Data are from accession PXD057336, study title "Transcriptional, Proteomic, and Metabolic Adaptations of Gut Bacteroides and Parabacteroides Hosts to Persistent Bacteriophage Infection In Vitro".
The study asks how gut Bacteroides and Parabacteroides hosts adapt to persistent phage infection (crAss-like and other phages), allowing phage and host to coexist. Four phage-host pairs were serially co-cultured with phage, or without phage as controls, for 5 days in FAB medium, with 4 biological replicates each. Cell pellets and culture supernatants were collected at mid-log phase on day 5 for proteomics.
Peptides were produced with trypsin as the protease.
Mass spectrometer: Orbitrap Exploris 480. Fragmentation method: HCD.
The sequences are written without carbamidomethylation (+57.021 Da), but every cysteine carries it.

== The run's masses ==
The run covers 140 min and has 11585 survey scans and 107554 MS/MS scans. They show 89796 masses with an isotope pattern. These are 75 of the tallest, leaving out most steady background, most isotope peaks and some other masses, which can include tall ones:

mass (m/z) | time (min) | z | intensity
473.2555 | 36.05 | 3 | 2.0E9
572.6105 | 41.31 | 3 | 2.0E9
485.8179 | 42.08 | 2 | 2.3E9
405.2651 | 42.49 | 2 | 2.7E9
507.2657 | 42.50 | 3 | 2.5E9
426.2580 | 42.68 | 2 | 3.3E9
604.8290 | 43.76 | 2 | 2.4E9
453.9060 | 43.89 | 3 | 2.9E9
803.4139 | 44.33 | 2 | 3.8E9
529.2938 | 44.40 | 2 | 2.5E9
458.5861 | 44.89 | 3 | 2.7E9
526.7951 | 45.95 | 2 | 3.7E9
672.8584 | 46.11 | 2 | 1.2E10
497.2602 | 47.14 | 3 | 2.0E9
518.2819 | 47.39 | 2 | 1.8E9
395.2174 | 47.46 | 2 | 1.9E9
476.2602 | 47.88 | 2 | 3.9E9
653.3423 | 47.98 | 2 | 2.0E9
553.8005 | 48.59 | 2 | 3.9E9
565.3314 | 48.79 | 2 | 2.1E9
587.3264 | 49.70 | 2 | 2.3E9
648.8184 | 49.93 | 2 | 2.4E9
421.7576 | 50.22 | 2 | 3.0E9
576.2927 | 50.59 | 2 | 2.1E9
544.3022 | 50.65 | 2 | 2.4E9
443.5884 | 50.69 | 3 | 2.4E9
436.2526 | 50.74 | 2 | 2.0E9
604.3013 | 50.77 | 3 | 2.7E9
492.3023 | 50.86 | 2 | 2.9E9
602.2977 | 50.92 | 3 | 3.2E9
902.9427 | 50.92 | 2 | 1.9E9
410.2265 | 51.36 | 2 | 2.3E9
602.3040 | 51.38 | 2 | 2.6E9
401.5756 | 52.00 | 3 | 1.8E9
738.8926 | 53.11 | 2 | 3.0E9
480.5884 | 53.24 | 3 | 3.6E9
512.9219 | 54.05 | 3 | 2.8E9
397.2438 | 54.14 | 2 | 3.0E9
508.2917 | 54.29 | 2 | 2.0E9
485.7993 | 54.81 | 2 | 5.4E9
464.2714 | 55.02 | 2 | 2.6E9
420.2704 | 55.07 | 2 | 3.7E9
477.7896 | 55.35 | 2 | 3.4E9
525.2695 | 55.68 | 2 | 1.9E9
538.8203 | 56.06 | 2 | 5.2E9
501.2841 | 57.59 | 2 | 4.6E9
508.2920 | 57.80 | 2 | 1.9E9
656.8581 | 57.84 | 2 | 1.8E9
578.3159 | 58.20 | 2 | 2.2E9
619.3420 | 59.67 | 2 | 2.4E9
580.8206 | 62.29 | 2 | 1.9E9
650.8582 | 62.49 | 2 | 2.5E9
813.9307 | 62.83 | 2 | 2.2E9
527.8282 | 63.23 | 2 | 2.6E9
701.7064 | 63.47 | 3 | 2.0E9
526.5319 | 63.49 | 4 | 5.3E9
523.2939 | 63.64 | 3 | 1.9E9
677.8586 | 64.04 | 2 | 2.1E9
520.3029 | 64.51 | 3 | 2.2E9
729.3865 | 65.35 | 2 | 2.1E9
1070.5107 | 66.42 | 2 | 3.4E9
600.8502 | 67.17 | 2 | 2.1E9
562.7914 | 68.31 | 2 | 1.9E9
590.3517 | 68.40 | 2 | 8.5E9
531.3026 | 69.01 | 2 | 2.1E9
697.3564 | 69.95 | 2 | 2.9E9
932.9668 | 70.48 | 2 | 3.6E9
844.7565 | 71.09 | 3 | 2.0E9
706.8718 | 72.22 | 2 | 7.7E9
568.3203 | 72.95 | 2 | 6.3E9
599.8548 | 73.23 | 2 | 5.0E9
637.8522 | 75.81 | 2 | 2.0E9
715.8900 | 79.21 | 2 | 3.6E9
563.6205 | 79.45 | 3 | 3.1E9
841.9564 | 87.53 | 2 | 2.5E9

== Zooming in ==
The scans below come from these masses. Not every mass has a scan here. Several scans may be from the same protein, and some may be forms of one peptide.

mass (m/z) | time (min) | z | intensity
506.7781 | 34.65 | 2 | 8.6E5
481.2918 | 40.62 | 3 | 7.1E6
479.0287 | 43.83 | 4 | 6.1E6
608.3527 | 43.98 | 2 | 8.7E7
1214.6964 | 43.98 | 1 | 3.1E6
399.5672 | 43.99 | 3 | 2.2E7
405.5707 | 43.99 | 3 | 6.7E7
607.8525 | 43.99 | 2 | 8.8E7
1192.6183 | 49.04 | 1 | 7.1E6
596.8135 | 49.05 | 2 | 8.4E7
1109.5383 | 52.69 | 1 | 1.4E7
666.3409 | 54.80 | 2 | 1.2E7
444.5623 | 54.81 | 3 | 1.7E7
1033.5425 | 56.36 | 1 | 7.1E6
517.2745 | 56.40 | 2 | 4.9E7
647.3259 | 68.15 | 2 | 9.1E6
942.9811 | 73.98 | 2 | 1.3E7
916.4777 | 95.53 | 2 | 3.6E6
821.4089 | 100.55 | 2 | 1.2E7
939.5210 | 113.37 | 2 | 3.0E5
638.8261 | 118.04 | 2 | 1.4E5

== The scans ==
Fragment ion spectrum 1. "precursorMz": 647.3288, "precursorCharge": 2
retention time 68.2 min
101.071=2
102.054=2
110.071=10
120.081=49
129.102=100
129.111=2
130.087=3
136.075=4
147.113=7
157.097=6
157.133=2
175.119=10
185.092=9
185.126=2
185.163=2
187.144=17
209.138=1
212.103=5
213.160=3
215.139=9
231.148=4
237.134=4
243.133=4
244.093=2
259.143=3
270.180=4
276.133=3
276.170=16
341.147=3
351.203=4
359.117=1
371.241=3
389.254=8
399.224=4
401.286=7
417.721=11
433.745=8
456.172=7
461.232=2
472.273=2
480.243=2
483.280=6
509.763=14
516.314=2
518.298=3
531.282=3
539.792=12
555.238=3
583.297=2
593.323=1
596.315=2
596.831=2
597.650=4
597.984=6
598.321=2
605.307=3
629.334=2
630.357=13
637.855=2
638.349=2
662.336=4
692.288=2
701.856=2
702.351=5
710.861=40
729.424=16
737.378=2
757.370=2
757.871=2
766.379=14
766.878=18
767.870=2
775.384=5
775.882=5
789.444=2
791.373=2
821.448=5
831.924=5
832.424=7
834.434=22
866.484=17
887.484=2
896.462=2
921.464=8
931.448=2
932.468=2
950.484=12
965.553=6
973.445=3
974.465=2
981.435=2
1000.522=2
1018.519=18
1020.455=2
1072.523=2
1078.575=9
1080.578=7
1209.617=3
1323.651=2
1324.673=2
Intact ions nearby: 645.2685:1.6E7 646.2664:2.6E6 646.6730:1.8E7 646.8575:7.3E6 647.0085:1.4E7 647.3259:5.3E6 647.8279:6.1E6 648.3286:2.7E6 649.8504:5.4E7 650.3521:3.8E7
Peaks accounted for: 147.113 [y1 +K]; 737.378 [y6]; 834.434 [y7 +P]; 417.721 [y7(2+)]; 921.464 [y8 +S]; 461.232 [y8(2+)]; 1018.519 [y9 +P]; 509.763 [y9(2+)]; 583.297 [y10(2+) +F]; 276.133 [b3 +AGF]; 129.102 [y1-H2O]; 130.087 [y1-NH3]; 101.071 [a2]; 120.081 [immonium F]; 136.075 [immonium Y]
Shortlist: {"AGFPSPAQDYLK": "secure, 99%"}
Protein: LexA repressor (lexA, A0A6N2XJW5, Bacteroides intestinalis)
Probable second peptide in the scan: FKIEPNEDVHVNDLIR [z=3] - 175.119 [y1]; 276.170 [b2]; 389.254 [b3]; 401.286 [y3]; 516.314 [y4]; 518.298 [b4]; 630.357 [y5]; 729.424 [y6]; 866.484 [y7]; 965.553 [y8]; 1072.523 [b9]; 1080.578 [y9]; 1209.617 [y10]

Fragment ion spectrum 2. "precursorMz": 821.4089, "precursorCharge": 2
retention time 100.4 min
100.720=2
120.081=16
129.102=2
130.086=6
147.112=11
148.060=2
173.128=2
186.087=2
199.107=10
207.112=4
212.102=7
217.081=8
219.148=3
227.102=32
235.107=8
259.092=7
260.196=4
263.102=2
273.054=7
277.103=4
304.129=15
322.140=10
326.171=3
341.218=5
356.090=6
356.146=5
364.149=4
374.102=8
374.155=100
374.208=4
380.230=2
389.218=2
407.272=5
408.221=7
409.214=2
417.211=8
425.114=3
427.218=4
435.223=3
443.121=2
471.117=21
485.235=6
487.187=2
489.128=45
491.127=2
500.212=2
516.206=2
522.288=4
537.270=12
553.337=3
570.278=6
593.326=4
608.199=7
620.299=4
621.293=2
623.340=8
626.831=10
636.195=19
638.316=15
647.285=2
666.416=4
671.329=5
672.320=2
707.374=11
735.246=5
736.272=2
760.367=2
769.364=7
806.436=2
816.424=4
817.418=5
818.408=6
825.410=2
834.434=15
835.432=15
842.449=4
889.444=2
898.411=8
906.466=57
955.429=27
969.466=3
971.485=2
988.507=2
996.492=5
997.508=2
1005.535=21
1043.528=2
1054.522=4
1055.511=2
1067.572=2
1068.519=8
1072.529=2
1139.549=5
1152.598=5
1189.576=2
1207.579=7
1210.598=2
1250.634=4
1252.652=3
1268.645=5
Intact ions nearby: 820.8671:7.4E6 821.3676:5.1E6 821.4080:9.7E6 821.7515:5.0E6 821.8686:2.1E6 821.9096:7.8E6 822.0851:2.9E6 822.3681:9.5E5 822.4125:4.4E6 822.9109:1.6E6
Peaks accounted for: 148.060 [y1 +E]; 277.103 [y2 +E]; 374.155 [y3 +P]; 570.278 [y5 +PV]; 671.329 [y6 +T]; 996.492 [y9 +PVE]; 1207.579 [y11 +PN]; 235.107 [b2 +SF]; 322.140 [b3 +S]; 435.223 [b4 +I]; 842.449 [b8]; 971.485 [b9 +E]; 1072.529 [b10 +T]; 1268.645 [b12 +PV]; 259.092 [y2-H2O]; 356.146 [y3-H2O]; 1189.576 [y11-H2O]; 304.129 [b3-H2O]; 417.211 [b4-H2O]; 825.410 [b8-NH3]; 1054.522 [b10-H2O]; 1055.511 [b10-NH3]; 1250.634 [b12-H2O]; 207.112 [a2]; 326.171 [int PVE]; 408.221 [int PNPV]; 427.218 [int PVET]; 537.270 [int PNPVE]; 623.340 [int PVETPV]; 638.316 [int PNPVET]; 120.081 [immonium F]
Shortlist: {"SFSIPNPVETPVPEE": "probable, 90%"}
Protein: Chromosome partitioning protein ParB (DW712_21020, A0A139L3P4, Bacteroides intestinalis)
Probable second peptide in the scan: LGIPTALTNDANAAAIGEMTYGAAR [z=3] - 553.337 [b6]; 666.416 [b7]; 769.364 [y7]; 898.411 [y8]; 955.429 [y9]; 1067.572 [b11]; 1068.519 [y10]; 1139.549 [y11]; 1252.652 [b13]

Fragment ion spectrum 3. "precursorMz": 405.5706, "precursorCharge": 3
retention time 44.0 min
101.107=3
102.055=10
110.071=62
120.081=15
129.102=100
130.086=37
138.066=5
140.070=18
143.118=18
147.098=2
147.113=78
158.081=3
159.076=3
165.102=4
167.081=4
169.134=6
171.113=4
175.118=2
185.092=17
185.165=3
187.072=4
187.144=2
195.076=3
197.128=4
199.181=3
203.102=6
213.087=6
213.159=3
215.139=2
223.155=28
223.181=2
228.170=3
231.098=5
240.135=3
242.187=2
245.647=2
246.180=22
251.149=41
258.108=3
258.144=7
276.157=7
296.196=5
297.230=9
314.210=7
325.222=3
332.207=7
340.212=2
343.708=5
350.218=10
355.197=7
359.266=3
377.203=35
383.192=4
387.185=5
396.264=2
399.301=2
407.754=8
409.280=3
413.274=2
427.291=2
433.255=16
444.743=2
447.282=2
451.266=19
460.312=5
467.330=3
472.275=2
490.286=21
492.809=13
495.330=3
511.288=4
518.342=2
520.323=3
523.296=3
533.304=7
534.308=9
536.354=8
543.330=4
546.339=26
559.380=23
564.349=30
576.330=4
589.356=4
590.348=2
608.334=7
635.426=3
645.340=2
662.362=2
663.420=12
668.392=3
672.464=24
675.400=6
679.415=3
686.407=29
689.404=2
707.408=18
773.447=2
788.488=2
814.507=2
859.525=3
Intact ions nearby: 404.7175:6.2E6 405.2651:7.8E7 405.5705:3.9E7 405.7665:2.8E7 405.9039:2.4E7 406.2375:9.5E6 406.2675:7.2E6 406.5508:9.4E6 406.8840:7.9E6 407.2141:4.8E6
Peaks accounted for: 147.113 [y1 +K]; 276.157 [y2 +E]; 377.203 [y3 +T]; 490.286 [y4 +I]; 245.647 [y4(2+)]; 589.356 [y5 +V]; 686.407 [y6 +P]; 343.708 [y6(2+)]; 814.507 [y7 +K]; 407.754 [y7(2+)]; 492.809 [y9(2+) +GL]; 543.330 [y10(2+) +T]; 231.098 [b2 +ET]; 129.102 [y1-H2O]; 130.086 [y1-NH3]; 258.144 [y2-H2O]; 472.275 [y4-H2O]; 668.392 [y6-H2O]; 213.087 [b2-H2O]; 383.192 [b4-H2O]; 511.288 [b5-H2O]; 608.334 [b6-H2O]; 707.408 [b7-H2O]; 102.055 [a1]; 203.102 [a2]; 296.196 [int VIT-H2O]; 314.210 [int VIT]; 325.222 [int KPV]; 101.107 [immonium K]
Shortlist: {"ETGLKPVITEK": "secure, 99%"}
Protein: Flavin reductase family protein (DWX27_16175, A0A3E4IBX5, Bacteroides intestinalis)
Probable second peptide in the scan: HLVTIVK [z=2] - 246.180 [y2]; 251.149 [b2]; 350.218 [b3]; 359.266 [y3]; 451.266 [b4]; 460.312 [y4]; 559.380 [y5]; 564.349 [b5]; 663.420 [b6]; 672.464 [y6]

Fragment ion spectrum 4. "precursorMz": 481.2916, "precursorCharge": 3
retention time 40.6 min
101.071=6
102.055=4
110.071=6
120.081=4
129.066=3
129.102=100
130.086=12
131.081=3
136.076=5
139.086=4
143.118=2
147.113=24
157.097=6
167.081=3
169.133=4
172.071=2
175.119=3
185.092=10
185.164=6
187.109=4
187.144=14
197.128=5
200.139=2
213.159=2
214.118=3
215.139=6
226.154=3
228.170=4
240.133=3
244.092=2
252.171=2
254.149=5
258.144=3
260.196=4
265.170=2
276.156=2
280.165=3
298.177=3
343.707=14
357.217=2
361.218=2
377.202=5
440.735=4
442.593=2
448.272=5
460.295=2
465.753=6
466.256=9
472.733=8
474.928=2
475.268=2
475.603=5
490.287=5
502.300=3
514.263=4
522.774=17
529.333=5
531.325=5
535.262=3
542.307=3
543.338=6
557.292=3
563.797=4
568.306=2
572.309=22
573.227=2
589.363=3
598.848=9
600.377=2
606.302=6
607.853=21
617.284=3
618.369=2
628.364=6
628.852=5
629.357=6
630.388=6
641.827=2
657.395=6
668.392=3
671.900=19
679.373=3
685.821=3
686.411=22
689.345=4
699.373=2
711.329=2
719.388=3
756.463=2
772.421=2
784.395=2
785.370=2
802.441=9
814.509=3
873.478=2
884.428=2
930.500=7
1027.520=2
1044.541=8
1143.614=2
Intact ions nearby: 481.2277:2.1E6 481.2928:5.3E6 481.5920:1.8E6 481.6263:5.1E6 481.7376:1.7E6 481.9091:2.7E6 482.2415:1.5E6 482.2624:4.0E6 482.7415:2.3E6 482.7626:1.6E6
Relative to scan 3, this peptide measures about 227.16 Da heavier. Shared peaks include that scan's y2, y3, y4, y5, y6, y6(2+), y7 and y10(2+).
Peaks accounted for: 147.113 [y1 +K]; 276.156 [y2 +E]; 377.202 [y3 +T]; 490.287 [y4 +I]; 589.363 [y5 +V]; 686.411 [y6 +P]; 343.707 [y6(2+)]; 814.509 [y7 +K]; 543.338 [y10(2+) +TGL]; 607.853 [y11(2+) +E]; 671.900 [y12(2+) +K]; 448.272 [y12(3+)]; 228.170 [b2 +VK]; 357.217 [b3 +E]; 258.144 [b5(2+) +TG]; 628.364 [b6 +L]; 756.463 [b7 +K]; 129.102 [y1-H2O]; 130.086 [y1-NH3]; 668.392 [y6-H2O]; 598.848 [y11-H2O(2+)]; 102.055 [immonium E]
Shortlist: {"VKETGLKPVITEK": "secure, 99%"}
Protein: Flavin reductase family protein (DWX27_16175, A0A3E4IBX5, Bacteroides intestinalis)

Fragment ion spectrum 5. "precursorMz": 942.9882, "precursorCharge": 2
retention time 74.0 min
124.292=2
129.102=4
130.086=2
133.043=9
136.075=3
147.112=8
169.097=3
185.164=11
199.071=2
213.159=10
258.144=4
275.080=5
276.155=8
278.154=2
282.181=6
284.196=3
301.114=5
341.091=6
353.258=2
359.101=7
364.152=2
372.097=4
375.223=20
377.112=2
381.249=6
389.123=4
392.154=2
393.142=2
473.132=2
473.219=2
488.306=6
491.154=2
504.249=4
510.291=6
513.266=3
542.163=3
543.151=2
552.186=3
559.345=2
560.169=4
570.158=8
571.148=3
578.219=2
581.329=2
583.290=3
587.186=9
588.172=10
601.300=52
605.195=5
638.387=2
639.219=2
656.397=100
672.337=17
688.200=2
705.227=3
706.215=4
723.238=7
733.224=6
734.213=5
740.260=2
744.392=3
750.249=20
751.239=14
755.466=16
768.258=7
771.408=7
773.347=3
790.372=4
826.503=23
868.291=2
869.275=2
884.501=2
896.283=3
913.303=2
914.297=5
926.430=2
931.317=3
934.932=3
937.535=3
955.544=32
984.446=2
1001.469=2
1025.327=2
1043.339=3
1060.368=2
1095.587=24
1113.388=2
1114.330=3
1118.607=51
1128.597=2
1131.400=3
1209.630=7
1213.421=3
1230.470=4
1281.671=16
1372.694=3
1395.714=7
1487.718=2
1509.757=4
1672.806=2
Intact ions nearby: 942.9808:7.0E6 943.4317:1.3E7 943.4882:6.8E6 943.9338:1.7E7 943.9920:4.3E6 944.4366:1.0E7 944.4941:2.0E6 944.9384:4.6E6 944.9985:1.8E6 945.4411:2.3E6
Peaks accounted for: 147.112 [y1 +K]; 278.154 [y2 +M]; 504.249 [y4 +PE]; 601.300 [y5 +P]; 672.337 [y6 +A]; 771.408 [y7 +V]; 1095.587 [y10 +PNI]; 1209.630 [y11 +N]; 1372.694 [y12 +Y]; 1487.718 [y13 +D]; 1672.806 [y15 +AN]; 213.159 [b2 +IV]; 284.196 [b3 +A]; 513.266 [b5 +ND]; 790.372 [b7 +YN]; 1001.469 [b9 +PN]; 129.102 [y1-H2O]; 130.086 [y1-NH3]; 583.290 [y5-H2O]; 773.347 [b7-NH3]; 984.446 [b9-NH3]; 185.164 [a2]; 301.114 [int AND]; 381.249 [int IVAP]; 393.142 [int NDY]; 136.075 [immonium Y]
Shortlist: {"IVANDYNPNIVAPPEMK": "probable, 90%"}
Protein: Chromosome partitioning protein ParB (DW712_21020, A0A139L3P4, Bacteroides intestinalis)
Probable second peptide in the scan: ESCNNYYEAVPAIVEK [z=2] - 276.155 [y2]; 375.223 [y3]; 377.112 [b3]; 488.306 [y4]; 491.154 [b4]; 559.345 [y5]; 605.195 [b5]; 656.397 [y6]; 755.466 [y7]; 768.258 [b6]; 826.503 [y8]; 955.544 [y9]; 1060.368 [b8]; 1118.607 [y10]; 1131.400 [b9]; 1230.470 [b10]; 1281.671 [y11]; 1395.714 [y12]; 1509.757 [y13]

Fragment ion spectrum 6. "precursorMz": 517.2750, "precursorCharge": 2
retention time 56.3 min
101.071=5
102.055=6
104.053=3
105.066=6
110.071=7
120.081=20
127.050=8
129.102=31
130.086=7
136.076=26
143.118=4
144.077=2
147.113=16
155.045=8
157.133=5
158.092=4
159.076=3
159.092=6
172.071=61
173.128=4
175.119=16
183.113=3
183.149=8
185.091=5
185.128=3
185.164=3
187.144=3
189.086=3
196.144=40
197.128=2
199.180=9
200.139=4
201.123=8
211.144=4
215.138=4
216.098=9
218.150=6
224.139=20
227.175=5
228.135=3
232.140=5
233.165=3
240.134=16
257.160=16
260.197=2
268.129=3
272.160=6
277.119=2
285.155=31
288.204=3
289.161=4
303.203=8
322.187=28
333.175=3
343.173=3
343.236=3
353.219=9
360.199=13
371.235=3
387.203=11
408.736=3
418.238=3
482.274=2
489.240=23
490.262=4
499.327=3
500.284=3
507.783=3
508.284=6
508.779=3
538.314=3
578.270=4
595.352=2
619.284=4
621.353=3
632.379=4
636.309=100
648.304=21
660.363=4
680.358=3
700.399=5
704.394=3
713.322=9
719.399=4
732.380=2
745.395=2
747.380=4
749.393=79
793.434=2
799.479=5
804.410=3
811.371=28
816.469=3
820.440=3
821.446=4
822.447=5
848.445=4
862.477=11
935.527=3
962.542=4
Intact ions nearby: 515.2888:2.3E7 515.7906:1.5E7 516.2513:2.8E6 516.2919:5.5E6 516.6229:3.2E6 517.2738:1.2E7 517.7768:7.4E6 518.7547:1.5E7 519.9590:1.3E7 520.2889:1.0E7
Peaks accounted for: 175.119 [y1 +R]; 232.140 [y2 +G]; 360.199 [y3 +Q]; 489.240 [y4 +E]; 636.309 [y5 +F]; 749.393 [y6 +L]; 862.477 [y7 +I]; 172.071 [b2 +GN]; 285.155 [b3 +I]; 158.092 [y1-NH3]; 343.173 [y3-NH3]; 619.284 [y5-NH3]; 155.045 [b2-NH3]; 268.129 [b3-NH3]; 144.077 [a2]; 257.160 [a3]; 199.180 [int IL-CO]; 200.139 [int NI-CO]; 227.175 [int IL]; 228.135 [int NI]; 277.119 [int FE]; 101.071 [immonium Q]; 102.055 [immonium E]; 120.081 [immonium F]
Shortlist: {"GNILFEQGR": "secure, 99%"}
Protein: Flavin reductase family protein (DWX27_16175, A0A3E4IBX5, Bacteroides intestinalis)

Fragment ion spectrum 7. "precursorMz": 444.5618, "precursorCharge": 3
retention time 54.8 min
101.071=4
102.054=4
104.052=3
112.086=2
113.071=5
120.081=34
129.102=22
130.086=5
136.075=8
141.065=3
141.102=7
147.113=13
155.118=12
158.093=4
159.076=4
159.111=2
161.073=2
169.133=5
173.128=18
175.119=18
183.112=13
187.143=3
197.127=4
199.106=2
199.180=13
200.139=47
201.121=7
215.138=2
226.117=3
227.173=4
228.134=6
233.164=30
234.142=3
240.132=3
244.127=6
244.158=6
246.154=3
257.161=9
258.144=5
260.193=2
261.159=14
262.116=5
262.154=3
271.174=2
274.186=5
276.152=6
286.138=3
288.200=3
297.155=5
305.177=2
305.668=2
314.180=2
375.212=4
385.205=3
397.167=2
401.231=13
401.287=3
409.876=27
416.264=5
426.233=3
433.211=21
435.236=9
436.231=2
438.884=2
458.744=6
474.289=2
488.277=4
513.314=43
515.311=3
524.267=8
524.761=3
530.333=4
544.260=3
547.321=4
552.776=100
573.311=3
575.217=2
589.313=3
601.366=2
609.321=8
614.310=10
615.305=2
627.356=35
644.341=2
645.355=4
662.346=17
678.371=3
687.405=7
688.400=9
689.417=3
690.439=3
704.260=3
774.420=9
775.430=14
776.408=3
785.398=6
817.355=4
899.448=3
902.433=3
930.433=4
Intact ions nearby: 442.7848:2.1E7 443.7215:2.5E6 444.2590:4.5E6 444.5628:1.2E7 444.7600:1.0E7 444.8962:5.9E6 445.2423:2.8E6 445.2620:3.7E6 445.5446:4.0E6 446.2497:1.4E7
Peaks accounted for: 175.119 [y1 +R]; 288.200 [y2 +L]; 401.287 [y3 +L]; 530.333 [y4 +E]; 645.355 [y5 +D]; 401.231 [y6(2+) +R]; 458.744 [y7(2+) +D]; 524.267 [y8(2+) +M]; 552.776 [y9(2+) +G]; 609.321 [y10(2+) +I]; 228.134 [b2 +NI]; 158.093 [y1-NH3]; 271.174 [y2-NH3]; 314.180 [y5-H2O(2+)]; 899.448 [y7-NH3]; 544.260 [y9-NH3(2+)]; 200.139 [a2]; 257.161 [a3]; 438.884 [prec-NH3(3+)]; 102.054 [immonium E]; 104.052 [immonium M]; 112.086 [immonium R-NH3]
Shortlist: {"NIGMDRDELLR": "secure, 99%"}
Protein: Chromosome partitioning protein ParB (DW712_21020, A0A139L3P4, Bacteroides intestinalis)
Probable second peptide in the scan: LFNPGIAR [z=2] - 246.154 [y2]; 261.159 [b2]; 416.264 [y4]; 513.314 [y5]; 627.356 [y6]; 774.420 [y7]

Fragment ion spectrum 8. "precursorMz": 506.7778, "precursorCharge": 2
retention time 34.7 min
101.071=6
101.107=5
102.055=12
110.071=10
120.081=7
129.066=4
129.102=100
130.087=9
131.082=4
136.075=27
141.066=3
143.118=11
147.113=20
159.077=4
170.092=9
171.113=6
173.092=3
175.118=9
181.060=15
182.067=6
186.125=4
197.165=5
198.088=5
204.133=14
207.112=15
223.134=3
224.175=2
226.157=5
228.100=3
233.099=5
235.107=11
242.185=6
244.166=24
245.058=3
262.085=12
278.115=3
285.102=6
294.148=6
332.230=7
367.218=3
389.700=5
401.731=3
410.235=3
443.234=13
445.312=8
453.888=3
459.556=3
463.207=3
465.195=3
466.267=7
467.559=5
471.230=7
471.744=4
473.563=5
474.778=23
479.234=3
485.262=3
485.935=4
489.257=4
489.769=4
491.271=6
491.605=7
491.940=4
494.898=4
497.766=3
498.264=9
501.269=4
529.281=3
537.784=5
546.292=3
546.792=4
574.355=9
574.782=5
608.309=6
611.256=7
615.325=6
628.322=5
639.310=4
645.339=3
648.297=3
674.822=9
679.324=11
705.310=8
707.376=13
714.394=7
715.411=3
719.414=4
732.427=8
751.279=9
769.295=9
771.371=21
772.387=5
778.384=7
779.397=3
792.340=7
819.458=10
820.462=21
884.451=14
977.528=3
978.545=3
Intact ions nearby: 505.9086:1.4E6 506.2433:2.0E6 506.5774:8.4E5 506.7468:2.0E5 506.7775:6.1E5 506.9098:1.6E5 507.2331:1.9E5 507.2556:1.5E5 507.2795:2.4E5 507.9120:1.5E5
Peaks accounted for: 147.113 [y1 +K]; 294.148 [y2 +M(+15.99)]; 608.309 [y5 +TNV]; 771.371 [y6 +Y]; 884.451 [y7 +L]; 242.185 [b2 +KL]; 719.414 [b6]; 129.102 [y1-H2O]; 130.087 [y1-NH3]; 707.376 [y6-CH4SO]; 224.175 [b2-H2O]; 101.107 [a1]; 474.778 [prec-CH4SO(2+)]; 497.766 [prec-H2O(2+)]; 498.264 [prec-NH3(2+)]; 136.075 [immonium Y]
Shortlist: {"KLYTNVM(+15.99)K": "secure, 99%"}
Protein: Flavin reductase family protein (DWX27_16175, A0A3E4IBX5, Bacteroides intestinalis)
Probable second peptide in the scan: NM(+15.99)YNGTSGTELKGK [z=3] - 204.133 [y2]; 262.085 [b2]; 332.230 [y3]; 445.312 [y4]; 574.355 [y5]; 732.427 [y7]; 819.458 [y8]; 977.528 [y10]

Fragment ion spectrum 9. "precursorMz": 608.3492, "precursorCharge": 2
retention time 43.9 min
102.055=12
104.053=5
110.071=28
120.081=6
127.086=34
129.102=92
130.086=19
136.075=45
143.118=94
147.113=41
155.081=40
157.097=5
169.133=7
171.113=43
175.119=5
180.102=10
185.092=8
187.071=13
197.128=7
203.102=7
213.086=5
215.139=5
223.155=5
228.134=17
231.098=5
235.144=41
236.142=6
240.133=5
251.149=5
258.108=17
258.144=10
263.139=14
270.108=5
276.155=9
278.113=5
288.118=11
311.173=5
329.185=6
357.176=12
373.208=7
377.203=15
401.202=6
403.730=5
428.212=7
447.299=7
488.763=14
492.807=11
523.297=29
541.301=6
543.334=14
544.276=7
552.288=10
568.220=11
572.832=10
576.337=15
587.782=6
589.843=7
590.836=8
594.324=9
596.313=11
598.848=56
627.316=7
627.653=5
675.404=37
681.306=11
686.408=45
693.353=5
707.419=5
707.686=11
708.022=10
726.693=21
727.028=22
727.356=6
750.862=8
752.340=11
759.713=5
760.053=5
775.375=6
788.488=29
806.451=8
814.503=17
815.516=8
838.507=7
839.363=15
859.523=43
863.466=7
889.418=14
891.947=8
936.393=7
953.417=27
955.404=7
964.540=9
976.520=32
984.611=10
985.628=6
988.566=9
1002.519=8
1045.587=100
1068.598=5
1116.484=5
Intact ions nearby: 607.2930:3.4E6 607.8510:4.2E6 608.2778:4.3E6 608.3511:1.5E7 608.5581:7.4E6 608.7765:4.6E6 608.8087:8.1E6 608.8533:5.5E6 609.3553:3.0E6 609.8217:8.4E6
Peaks accounted for: 147.113 [y1 +K]; 276.155 [y2 +E]; 377.203 [y3 +T]; 686.408 [y6 +PVI]; 814.503 [y7 +K]; 984.611 [y9 +GL]; 492.807 [y9(2+)]; 543.334 [y10(2+) +T]; 231.098 [b2 +ET]; 288.118 [b3 +G]; 401.202 [b4 +L]; 838.507 [b8]; 1068.598 [b10 +TE]; 129.102 [y1-H2O]; 130.086 [y1-NH3]; 258.144 [y2-H2O]; 213.086 [b2-H2O]; 270.108 [b3-H2O]; 102.055 [a1]; 203.102 [a2]; 373.208 [a4]; 598.848 [prec-H2O(2+)]
Shortlist: {"ETGLKPVITEK isolated at M+1": "probable, 90%"}
Protein: Flavin reductase family protein (DWX27_16175, A0A3E4IBX5, Bacteroides intestinalis)

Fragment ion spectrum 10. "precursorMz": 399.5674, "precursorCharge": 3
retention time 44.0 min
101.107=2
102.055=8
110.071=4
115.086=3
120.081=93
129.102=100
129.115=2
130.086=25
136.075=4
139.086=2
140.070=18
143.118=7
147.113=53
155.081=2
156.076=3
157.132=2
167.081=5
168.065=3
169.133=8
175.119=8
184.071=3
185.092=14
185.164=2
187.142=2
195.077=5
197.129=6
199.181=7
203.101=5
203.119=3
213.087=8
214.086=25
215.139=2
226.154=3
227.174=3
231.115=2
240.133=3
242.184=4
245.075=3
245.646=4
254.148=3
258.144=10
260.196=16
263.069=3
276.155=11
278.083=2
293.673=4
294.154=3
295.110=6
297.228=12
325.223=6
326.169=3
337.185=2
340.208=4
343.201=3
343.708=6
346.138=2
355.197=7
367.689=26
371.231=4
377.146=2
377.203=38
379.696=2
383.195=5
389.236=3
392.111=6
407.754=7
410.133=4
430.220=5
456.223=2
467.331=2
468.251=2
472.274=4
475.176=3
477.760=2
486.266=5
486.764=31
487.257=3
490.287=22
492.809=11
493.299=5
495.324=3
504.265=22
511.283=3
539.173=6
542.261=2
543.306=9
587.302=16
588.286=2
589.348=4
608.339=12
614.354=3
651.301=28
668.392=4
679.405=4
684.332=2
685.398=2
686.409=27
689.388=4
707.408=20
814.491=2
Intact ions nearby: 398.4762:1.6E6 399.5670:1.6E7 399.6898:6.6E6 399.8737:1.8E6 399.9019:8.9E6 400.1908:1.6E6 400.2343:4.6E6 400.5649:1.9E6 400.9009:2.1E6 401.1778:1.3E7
Relative to scan 3, this peptide measures about 18.01 Da lighter. Shared peaks include that scan's y4, y4(2+), y5, y6, y6(2+), y7, y7(2+) and y9(2+). Shifted by that mass: scan 3's b2 to 213.087.
Peaks accounted for: 147.113 [y1 +K]; 276.155 [y2 +E]; 377.203 [y3 +T]; 490.287 [y4 +I]; 245.646 [y4(2+)]; 589.348 [y5 +V]; 686.409 [y6 +P]; 343.708 [y6(2+)]; 814.491 [y7 +K]; 407.754 [y7(2+)]; 492.809 [y9(2+) +GL]; 213.087 [b2 +ET(-18.01)]; 383.195 [b4 +GL]; 511.283 [b5 +K]; 608.339 [b6 +P]; 707.408 [b7 +V]; 129.102 [y1-H2O]; 130.086 [y1-NH3]; 258.144 [y2-H2O]; 472.274 [y4-H2O]; 668.392 [y6-H2O]; 195.077 [b2-H2O]; 689.388 [b7-H2O]; 102.055 [a1]; 185.092 [a2]; 355.197 [a4]; 254.148 [int T(-18.01)GL]; 325.223 [int KPV]; 101.107 [immonium K]
Shortlist: {"ET(-18.01)GLKPVITEK": "uncertain, 60%", "E(-18.01)TGLKPVITEK": "outside chance, 30%"}
Protein: Flavin reductase family protein (DWX27_16175, A0A3E4IBX5, Bacteroides intestinalis)

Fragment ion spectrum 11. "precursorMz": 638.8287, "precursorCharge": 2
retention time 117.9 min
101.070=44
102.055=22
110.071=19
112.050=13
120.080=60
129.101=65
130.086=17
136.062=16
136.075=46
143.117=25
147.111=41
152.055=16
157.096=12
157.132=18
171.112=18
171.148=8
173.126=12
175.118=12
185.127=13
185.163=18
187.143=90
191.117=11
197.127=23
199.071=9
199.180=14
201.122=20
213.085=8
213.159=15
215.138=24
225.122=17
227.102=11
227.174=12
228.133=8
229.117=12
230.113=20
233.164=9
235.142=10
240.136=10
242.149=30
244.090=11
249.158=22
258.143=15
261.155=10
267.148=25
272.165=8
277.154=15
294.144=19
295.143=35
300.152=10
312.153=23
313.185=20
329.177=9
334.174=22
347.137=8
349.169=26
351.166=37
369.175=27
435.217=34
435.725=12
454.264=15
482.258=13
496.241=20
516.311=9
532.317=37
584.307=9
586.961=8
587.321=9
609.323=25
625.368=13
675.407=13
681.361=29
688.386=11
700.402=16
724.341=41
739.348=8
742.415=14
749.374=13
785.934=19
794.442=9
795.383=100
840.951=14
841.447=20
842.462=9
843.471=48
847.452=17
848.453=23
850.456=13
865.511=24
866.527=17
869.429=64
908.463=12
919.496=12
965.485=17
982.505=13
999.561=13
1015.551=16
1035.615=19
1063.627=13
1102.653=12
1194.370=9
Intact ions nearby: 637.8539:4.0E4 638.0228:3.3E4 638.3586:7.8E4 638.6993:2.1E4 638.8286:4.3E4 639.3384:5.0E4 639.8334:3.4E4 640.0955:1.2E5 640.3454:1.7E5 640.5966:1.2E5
Peaks accounted for: 147.111 [y1 +K]; 349.169 [y3 +SD]; 496.241 [y4 +F]; 609.323 [y5 +L]; 724.341 [y6 +D]; 795.383 [y7 +A]; 908.463 [y8 +L]; 965.485 [y9 +G]; 225.122 [b2 +(-17.03)-QI]; 312.153 [b3 +S]; 369.175 [b4 +G]; 482.258 [b5 +L]; 129.101 [y1-H2O]; 130.086 [y1-NH3]; 294.144 [b3-H2O]; 351.166 [b4-H2O]; 197.127 [a2]; 454.264 [a5]; 242.149 [int GLA]; 258.143 [int ISG]; 300.152 [int LAD]; 329.177 [int SGLA]; 101.070 [immonium Q]; 120.080 [immonium F]
Shortlist: {"(-17.03)-QISGLADLFSDK": "probable, 90%"}
Protein: Chromosome partitioning protein ParB (DW712_21020, A0A139L3P4, Bacteroides intestinalis)

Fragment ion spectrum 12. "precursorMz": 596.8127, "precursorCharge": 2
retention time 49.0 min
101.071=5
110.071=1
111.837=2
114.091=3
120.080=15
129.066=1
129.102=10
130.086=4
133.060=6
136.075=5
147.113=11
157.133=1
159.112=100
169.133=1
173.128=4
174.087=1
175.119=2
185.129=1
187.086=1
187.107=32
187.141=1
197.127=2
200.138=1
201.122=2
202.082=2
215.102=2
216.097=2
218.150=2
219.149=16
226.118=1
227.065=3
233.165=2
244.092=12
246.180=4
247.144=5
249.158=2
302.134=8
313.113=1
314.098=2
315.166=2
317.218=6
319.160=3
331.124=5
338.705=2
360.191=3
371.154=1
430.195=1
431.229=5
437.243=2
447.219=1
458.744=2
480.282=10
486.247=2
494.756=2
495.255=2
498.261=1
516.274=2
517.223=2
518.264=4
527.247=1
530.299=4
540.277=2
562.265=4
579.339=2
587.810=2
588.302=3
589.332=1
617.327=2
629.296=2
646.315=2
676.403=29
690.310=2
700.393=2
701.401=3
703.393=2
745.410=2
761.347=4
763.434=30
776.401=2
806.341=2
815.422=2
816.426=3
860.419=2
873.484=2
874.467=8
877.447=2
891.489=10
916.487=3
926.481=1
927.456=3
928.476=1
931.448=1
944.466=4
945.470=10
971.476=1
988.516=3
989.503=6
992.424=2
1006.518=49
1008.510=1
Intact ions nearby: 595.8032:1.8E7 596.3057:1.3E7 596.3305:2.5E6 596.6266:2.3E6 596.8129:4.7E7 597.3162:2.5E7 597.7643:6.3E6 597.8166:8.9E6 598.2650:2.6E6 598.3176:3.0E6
Peaks accounted for: 147.113 [y1 +K]; 246.180 [y2 +V]; 317.218 [y3 +A]; 480.282 [y4 +Y]; 676.403 [y6 +PV]; 338.705 [y6(2+)]; 763.434 [y7 +S]; 891.489 [y8 +Q]; 1006.518 [y9 +D]; 187.107 [b2 +SV]; 302.134 [b3 +D]; 430.195 [b4 +Q]; 517.223 [b5 +S]; 129.102 [y1-H2O]; 130.086 [y1-NH3]; 873.484 [y8-H2O]; 874.467 [y8-NH3]; 437.243 [y8-H2O(2+)]; 988.516 [y9-H2O]; 494.756 [y9-H2O(2+)]; 495.255 [y9-NH3(2+)]; 159.112 [a2]; 587.810 [prec-H2O(2+)]; 588.302 [prec-NH3(2+)]; 169.133 [int PV-CO]; 197.127 [int PV]; 215.102 [int VD]; 216.097 [int QS]; 244.092 [int DQ]; 313.113 [int DQS-H2O]; 331.124 [int DQS]; 360.191 [int PVY]; 431.229 [int PVYA]; 530.299 [int PVYAV]; 101.071 [immonium Q]; 136.075 [immonium Y]
Shortlist: {"SVDQSPVYAVK": "secure, 99%"}
Protein: Chromosome partitioning protein ParB (DW712_21020, A0A139L3P4, Bacteroides intestinalis)

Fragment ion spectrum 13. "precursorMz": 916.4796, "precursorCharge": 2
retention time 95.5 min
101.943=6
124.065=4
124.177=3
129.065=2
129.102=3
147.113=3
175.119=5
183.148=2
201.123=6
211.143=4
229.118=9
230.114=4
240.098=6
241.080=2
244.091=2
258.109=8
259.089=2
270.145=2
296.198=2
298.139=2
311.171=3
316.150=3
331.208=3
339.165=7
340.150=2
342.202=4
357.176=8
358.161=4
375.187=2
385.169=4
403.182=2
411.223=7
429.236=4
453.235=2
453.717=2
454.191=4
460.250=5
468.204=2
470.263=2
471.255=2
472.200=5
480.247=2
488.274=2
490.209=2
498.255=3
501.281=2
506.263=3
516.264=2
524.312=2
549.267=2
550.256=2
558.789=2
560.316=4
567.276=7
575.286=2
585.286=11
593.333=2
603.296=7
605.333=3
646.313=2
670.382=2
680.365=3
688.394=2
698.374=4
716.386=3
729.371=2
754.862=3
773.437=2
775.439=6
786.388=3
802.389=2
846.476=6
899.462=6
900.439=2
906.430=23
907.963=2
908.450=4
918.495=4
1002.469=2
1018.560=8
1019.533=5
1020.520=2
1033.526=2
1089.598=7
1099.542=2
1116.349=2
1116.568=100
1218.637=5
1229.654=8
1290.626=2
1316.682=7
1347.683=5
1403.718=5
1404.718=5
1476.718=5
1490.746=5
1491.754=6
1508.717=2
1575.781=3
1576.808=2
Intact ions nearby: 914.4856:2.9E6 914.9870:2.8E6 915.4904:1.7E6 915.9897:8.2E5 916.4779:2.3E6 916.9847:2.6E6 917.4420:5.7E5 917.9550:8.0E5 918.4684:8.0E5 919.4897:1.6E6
Peaks accounted for: 175.119 [y1 +R]; 331.208 [y3 +GV]; 460.250 [y4 +E]; 575.286 [y5 +D]; 646.313 [y6 +A]; 906.430 [y8 +PY]; 453.717 [y8(2+)]; 1116.568 [y10 +PL]; 558.789 [y10(2+)]; 1229.654 [y11 +L]; 1316.682 [y12 +S]; 1403.718 [y13 +S]; 1490.746 [y14 +S]; 229.118 [b2 +ID]; 342.202 [b3 +I]; 429.236 [b4 +S]; 516.264 [b5 +S]; 603.296 [b6 +S]; 716.386 [b7 +L]; 1099.542 [y10-NH3]; 411.223 [b4-H2O]; 498.255 [b5-H2O]; 585.286 [b6-H2O]; 698.374 [b7-H2O]; 201.123 [a2]; 488.274 [a5]; 907.963 [prec-NH3(2+)]; 183.148 [int LP-CO]; 211.143 [int LP]; 298.139 [int DIS-H2O]; 316.150 [int DIS]; 375.187 [int ISSS]; 403.182 [int DISS]; 1404.718 [y13 isotope]; 1491.754 [y14 isotope]
Shortlist: {"IDISSSLPLPYADEGVR": "secure, 99%"}
Protein: LexA repressor (lexA, A0A6N2XJW5, Bacteroides intestinalis)
Probable second peptide in the scan: EQVEEEATAAGIVDMIK [z=2] - 147.113 [y1]; 258.109 [b2]; 357.176 [b3]; 506.263 [y4]; 605.333 [y5]; 775.439 [y7]; 846.476 [y8]; 1018.560 [y10]; 1089.598 [y11]; 1218.637 [y12]; 1347.683 [y13]; 1476.718 [y14]

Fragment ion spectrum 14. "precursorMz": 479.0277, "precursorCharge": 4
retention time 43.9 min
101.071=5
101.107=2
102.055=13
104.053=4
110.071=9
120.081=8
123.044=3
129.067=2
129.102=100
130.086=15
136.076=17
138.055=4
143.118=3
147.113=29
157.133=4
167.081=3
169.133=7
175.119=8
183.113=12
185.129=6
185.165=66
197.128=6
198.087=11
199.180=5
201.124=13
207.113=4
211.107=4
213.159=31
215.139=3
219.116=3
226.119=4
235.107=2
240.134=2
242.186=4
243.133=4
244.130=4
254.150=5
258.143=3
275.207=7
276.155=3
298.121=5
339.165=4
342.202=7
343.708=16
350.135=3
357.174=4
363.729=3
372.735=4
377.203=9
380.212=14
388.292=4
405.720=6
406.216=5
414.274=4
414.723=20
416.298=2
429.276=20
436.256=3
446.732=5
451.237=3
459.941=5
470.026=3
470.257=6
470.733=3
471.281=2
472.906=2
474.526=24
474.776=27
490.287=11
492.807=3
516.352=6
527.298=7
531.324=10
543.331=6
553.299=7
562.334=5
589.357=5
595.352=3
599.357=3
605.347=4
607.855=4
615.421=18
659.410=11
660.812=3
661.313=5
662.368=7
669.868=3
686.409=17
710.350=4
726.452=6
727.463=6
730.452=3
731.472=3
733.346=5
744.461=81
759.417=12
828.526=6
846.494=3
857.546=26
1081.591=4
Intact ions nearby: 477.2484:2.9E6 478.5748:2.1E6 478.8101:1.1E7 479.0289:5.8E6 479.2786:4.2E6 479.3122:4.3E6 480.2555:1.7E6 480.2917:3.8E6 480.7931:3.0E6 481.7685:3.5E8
Relative to scan 4, this peptide measures about 471.23 Da heavier. The peaks in common include that scan's y2, y3, y4, y5, y6, y6(2+), y10(2+) and y11(2+).
Peaks accounted for: 147.113 [y1 +K]; 276.155 [y2 +E]; 377.203 [y3 +T]; 490.287 [y4 +I]; 589.357 [y5 +V]; 686.409 [y6 +P]; 343.708 [y6(2+)]; 492.807 [y9(2+) +GLK]; 543.331 [y10(2+) +T]; 607.855 [y11(2+) +E]; 562.334 [y15(3+)]; 595.352 [y16(3+) +V]; 414.723 [b7(2+)]; 129.102 [y1-H2O]; 130.086 [y1-NH3]; 258.143 [y2-H2O]; 211.107 [b2-H2O]; 553.299 [b5-H2O]; 405.720 [b7-H2O(2+)]; 406.216 [b7-NH3(2+)]; 1081.591 [b10-H2O]; 605.347 [b11-H2O(2+)]; 102.055 [a1]; 201.124 [a2]; 474.526 [prec-H2O(4+)]; 474.776 [prec-NH3(4+)]; 101.107 [immonium K]
Shortlist: {"EVDKVKETGLKPVITEK": "secure, 99%"}
Protein: Flavin reductase family protein (DWX27_16175, A0A3E4IBX5, Bacteroides intestinalis)

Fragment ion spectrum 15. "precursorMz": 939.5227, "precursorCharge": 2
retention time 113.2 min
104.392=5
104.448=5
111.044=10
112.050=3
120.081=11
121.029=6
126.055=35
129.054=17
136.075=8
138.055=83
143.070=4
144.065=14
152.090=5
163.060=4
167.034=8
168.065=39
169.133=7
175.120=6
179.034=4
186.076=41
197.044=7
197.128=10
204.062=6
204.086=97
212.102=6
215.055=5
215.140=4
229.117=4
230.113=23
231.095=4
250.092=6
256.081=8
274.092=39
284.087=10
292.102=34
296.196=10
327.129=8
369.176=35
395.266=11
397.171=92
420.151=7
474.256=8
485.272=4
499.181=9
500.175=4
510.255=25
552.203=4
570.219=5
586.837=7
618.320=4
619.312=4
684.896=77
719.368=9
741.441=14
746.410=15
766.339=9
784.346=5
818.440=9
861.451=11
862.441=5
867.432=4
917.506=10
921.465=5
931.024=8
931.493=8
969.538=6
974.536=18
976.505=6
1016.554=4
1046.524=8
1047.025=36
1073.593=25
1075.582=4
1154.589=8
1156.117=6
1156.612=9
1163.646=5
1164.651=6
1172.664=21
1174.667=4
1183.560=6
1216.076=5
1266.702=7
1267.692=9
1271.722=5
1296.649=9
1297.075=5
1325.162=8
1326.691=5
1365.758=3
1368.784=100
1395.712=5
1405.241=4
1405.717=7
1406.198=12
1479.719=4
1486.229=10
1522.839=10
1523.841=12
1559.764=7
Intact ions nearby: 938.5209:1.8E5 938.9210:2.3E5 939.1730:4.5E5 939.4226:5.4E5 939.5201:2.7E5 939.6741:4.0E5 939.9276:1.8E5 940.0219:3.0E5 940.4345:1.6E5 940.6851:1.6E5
Peaks accounted for: 175.120 [y1 +R]; 618.320 [y5]; 746.410 [y6 +K]; 861.451 [y7 +D]; 974.536 [y8 +I]; 1073.593 [y9 +V]; 1172.664 [y10 +V]; 586.837 [y10(2+)]; 1271.722 [y11 +V]; 1368.784 [y12 +P]; 684.896 [y12(2+)]; 741.441 [y13(2+) +L]; 284.087 [b3 +EN(-17.03)G]; 397.171 [b4 +L]; 510.255 [b5 +L]; 369.176 [a4]; 296.196 [int PVV]; 395.266 [int PVVV]
Shortlist: {"EN(-17.03)GLLPVVVIDKELSNR": "favoured, 70%", "another sequence or form": "outside chance, 30%"}
Protein: Chromosome partitioning protein ParB (DW712_21020, A0A139L3P4, Bacteroides intestinalis), if the peptide is right

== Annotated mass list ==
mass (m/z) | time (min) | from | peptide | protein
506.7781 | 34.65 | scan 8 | KLYTNVM(+15.99)K | Flavin reductase family protein (A0A3E4IBX5)
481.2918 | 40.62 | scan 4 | VKETGLKPVITEK | Flavin reductase family protein (A0A3E4IBX5)
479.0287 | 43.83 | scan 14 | EVDKVKETGLKPVITEK | Flavin reductase family protein (A0A3E4IBX5)
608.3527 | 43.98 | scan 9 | ETGLKPVITEK isolated at M+1 | Flavin reductase family protein (A0A3E4IBX5)
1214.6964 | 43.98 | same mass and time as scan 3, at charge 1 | ETGLKPVITEK | Flavin reductase family protein (A0A3E4IBX5)
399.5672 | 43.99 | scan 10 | ET(-18.01)GLKPVITEK (site uncertain) | Flavin reductase family protein (A0A3E4IBX5)
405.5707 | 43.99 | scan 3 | ETGLKPVITEK | Flavin reductase family protein (A0A3E4IBX5)
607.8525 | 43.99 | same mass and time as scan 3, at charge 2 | ETGLKPVITEK | Flavin reductase family protein (A0A3E4IBX5)
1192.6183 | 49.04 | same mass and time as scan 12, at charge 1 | SVDQSPVYAVK | Chromosome partitioning protein ParB (A0A139L3P4)
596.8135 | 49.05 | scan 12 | SVDQSPVYAVK | Chromosome partitioning protein ParB (A0A139L3P4)
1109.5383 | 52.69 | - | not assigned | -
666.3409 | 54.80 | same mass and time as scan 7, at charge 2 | NIGMDRDELLR | Chromosome partitioning protein ParB (A0A139L3P4)
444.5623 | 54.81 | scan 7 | NIGMDRDELLR | Chromosome partitioning protein ParB (A0A139L3P4)
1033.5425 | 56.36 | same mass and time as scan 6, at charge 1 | GNILFEQGR | Flavin reductase family protein (A0A3E4IBX5)
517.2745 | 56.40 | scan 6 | GNILFEQGR | Flavin reductase family protein (A0A3E4IBX5)
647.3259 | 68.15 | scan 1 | AGFPSPAQDYLK | lexA
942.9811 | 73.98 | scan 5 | IVANDYNPNIVAPPEMK | Chromosome partitioning protein ParB (A0A139L3P4)
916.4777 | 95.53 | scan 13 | IDISSSLPLPYADEGVR | lexA
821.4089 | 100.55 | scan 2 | SFSIPNPVETPVPEE | Chromosome partitioning protein ParB (A0A139L3P4)
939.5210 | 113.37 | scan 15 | EN(-17.03)GLLPVVVIDKELSNR (uncertain) | Chromosome partitioning protein ParB (A0A139L3P4), if the peptide is right
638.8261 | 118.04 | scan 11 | (-17.03)-QISGLADLFSDK | Chromosome partitioning protein ParB (A0A139L3P4)

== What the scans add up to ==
- Scans 1 and 13: 2 peptides of LexA repressor (lexA, A0A6N2XJW5, Bacteroides intestinalis). These scans cover residues 10-38 of its 146 residues.
- Scans 2, 5, 7, 11 and 12: 5 peptides of Chromosome partitioning protein ParB (DW712_21020, A0A139L3P4, Bacteroides intestinalis). These scans cover residues 2-12, 19-35, 138-148 and 151-177 of its 177 residues. Scan 15 may belong here too.
- Scans 3, 4, 6, 8, 9, 10 and 14: 5 peptides of Flavin reductase family protein (DWX27_16175, A0A3E4IBX5, Bacteroides intestinalis). These scans cover residues 94-119 and 126-133 of its 169 residues.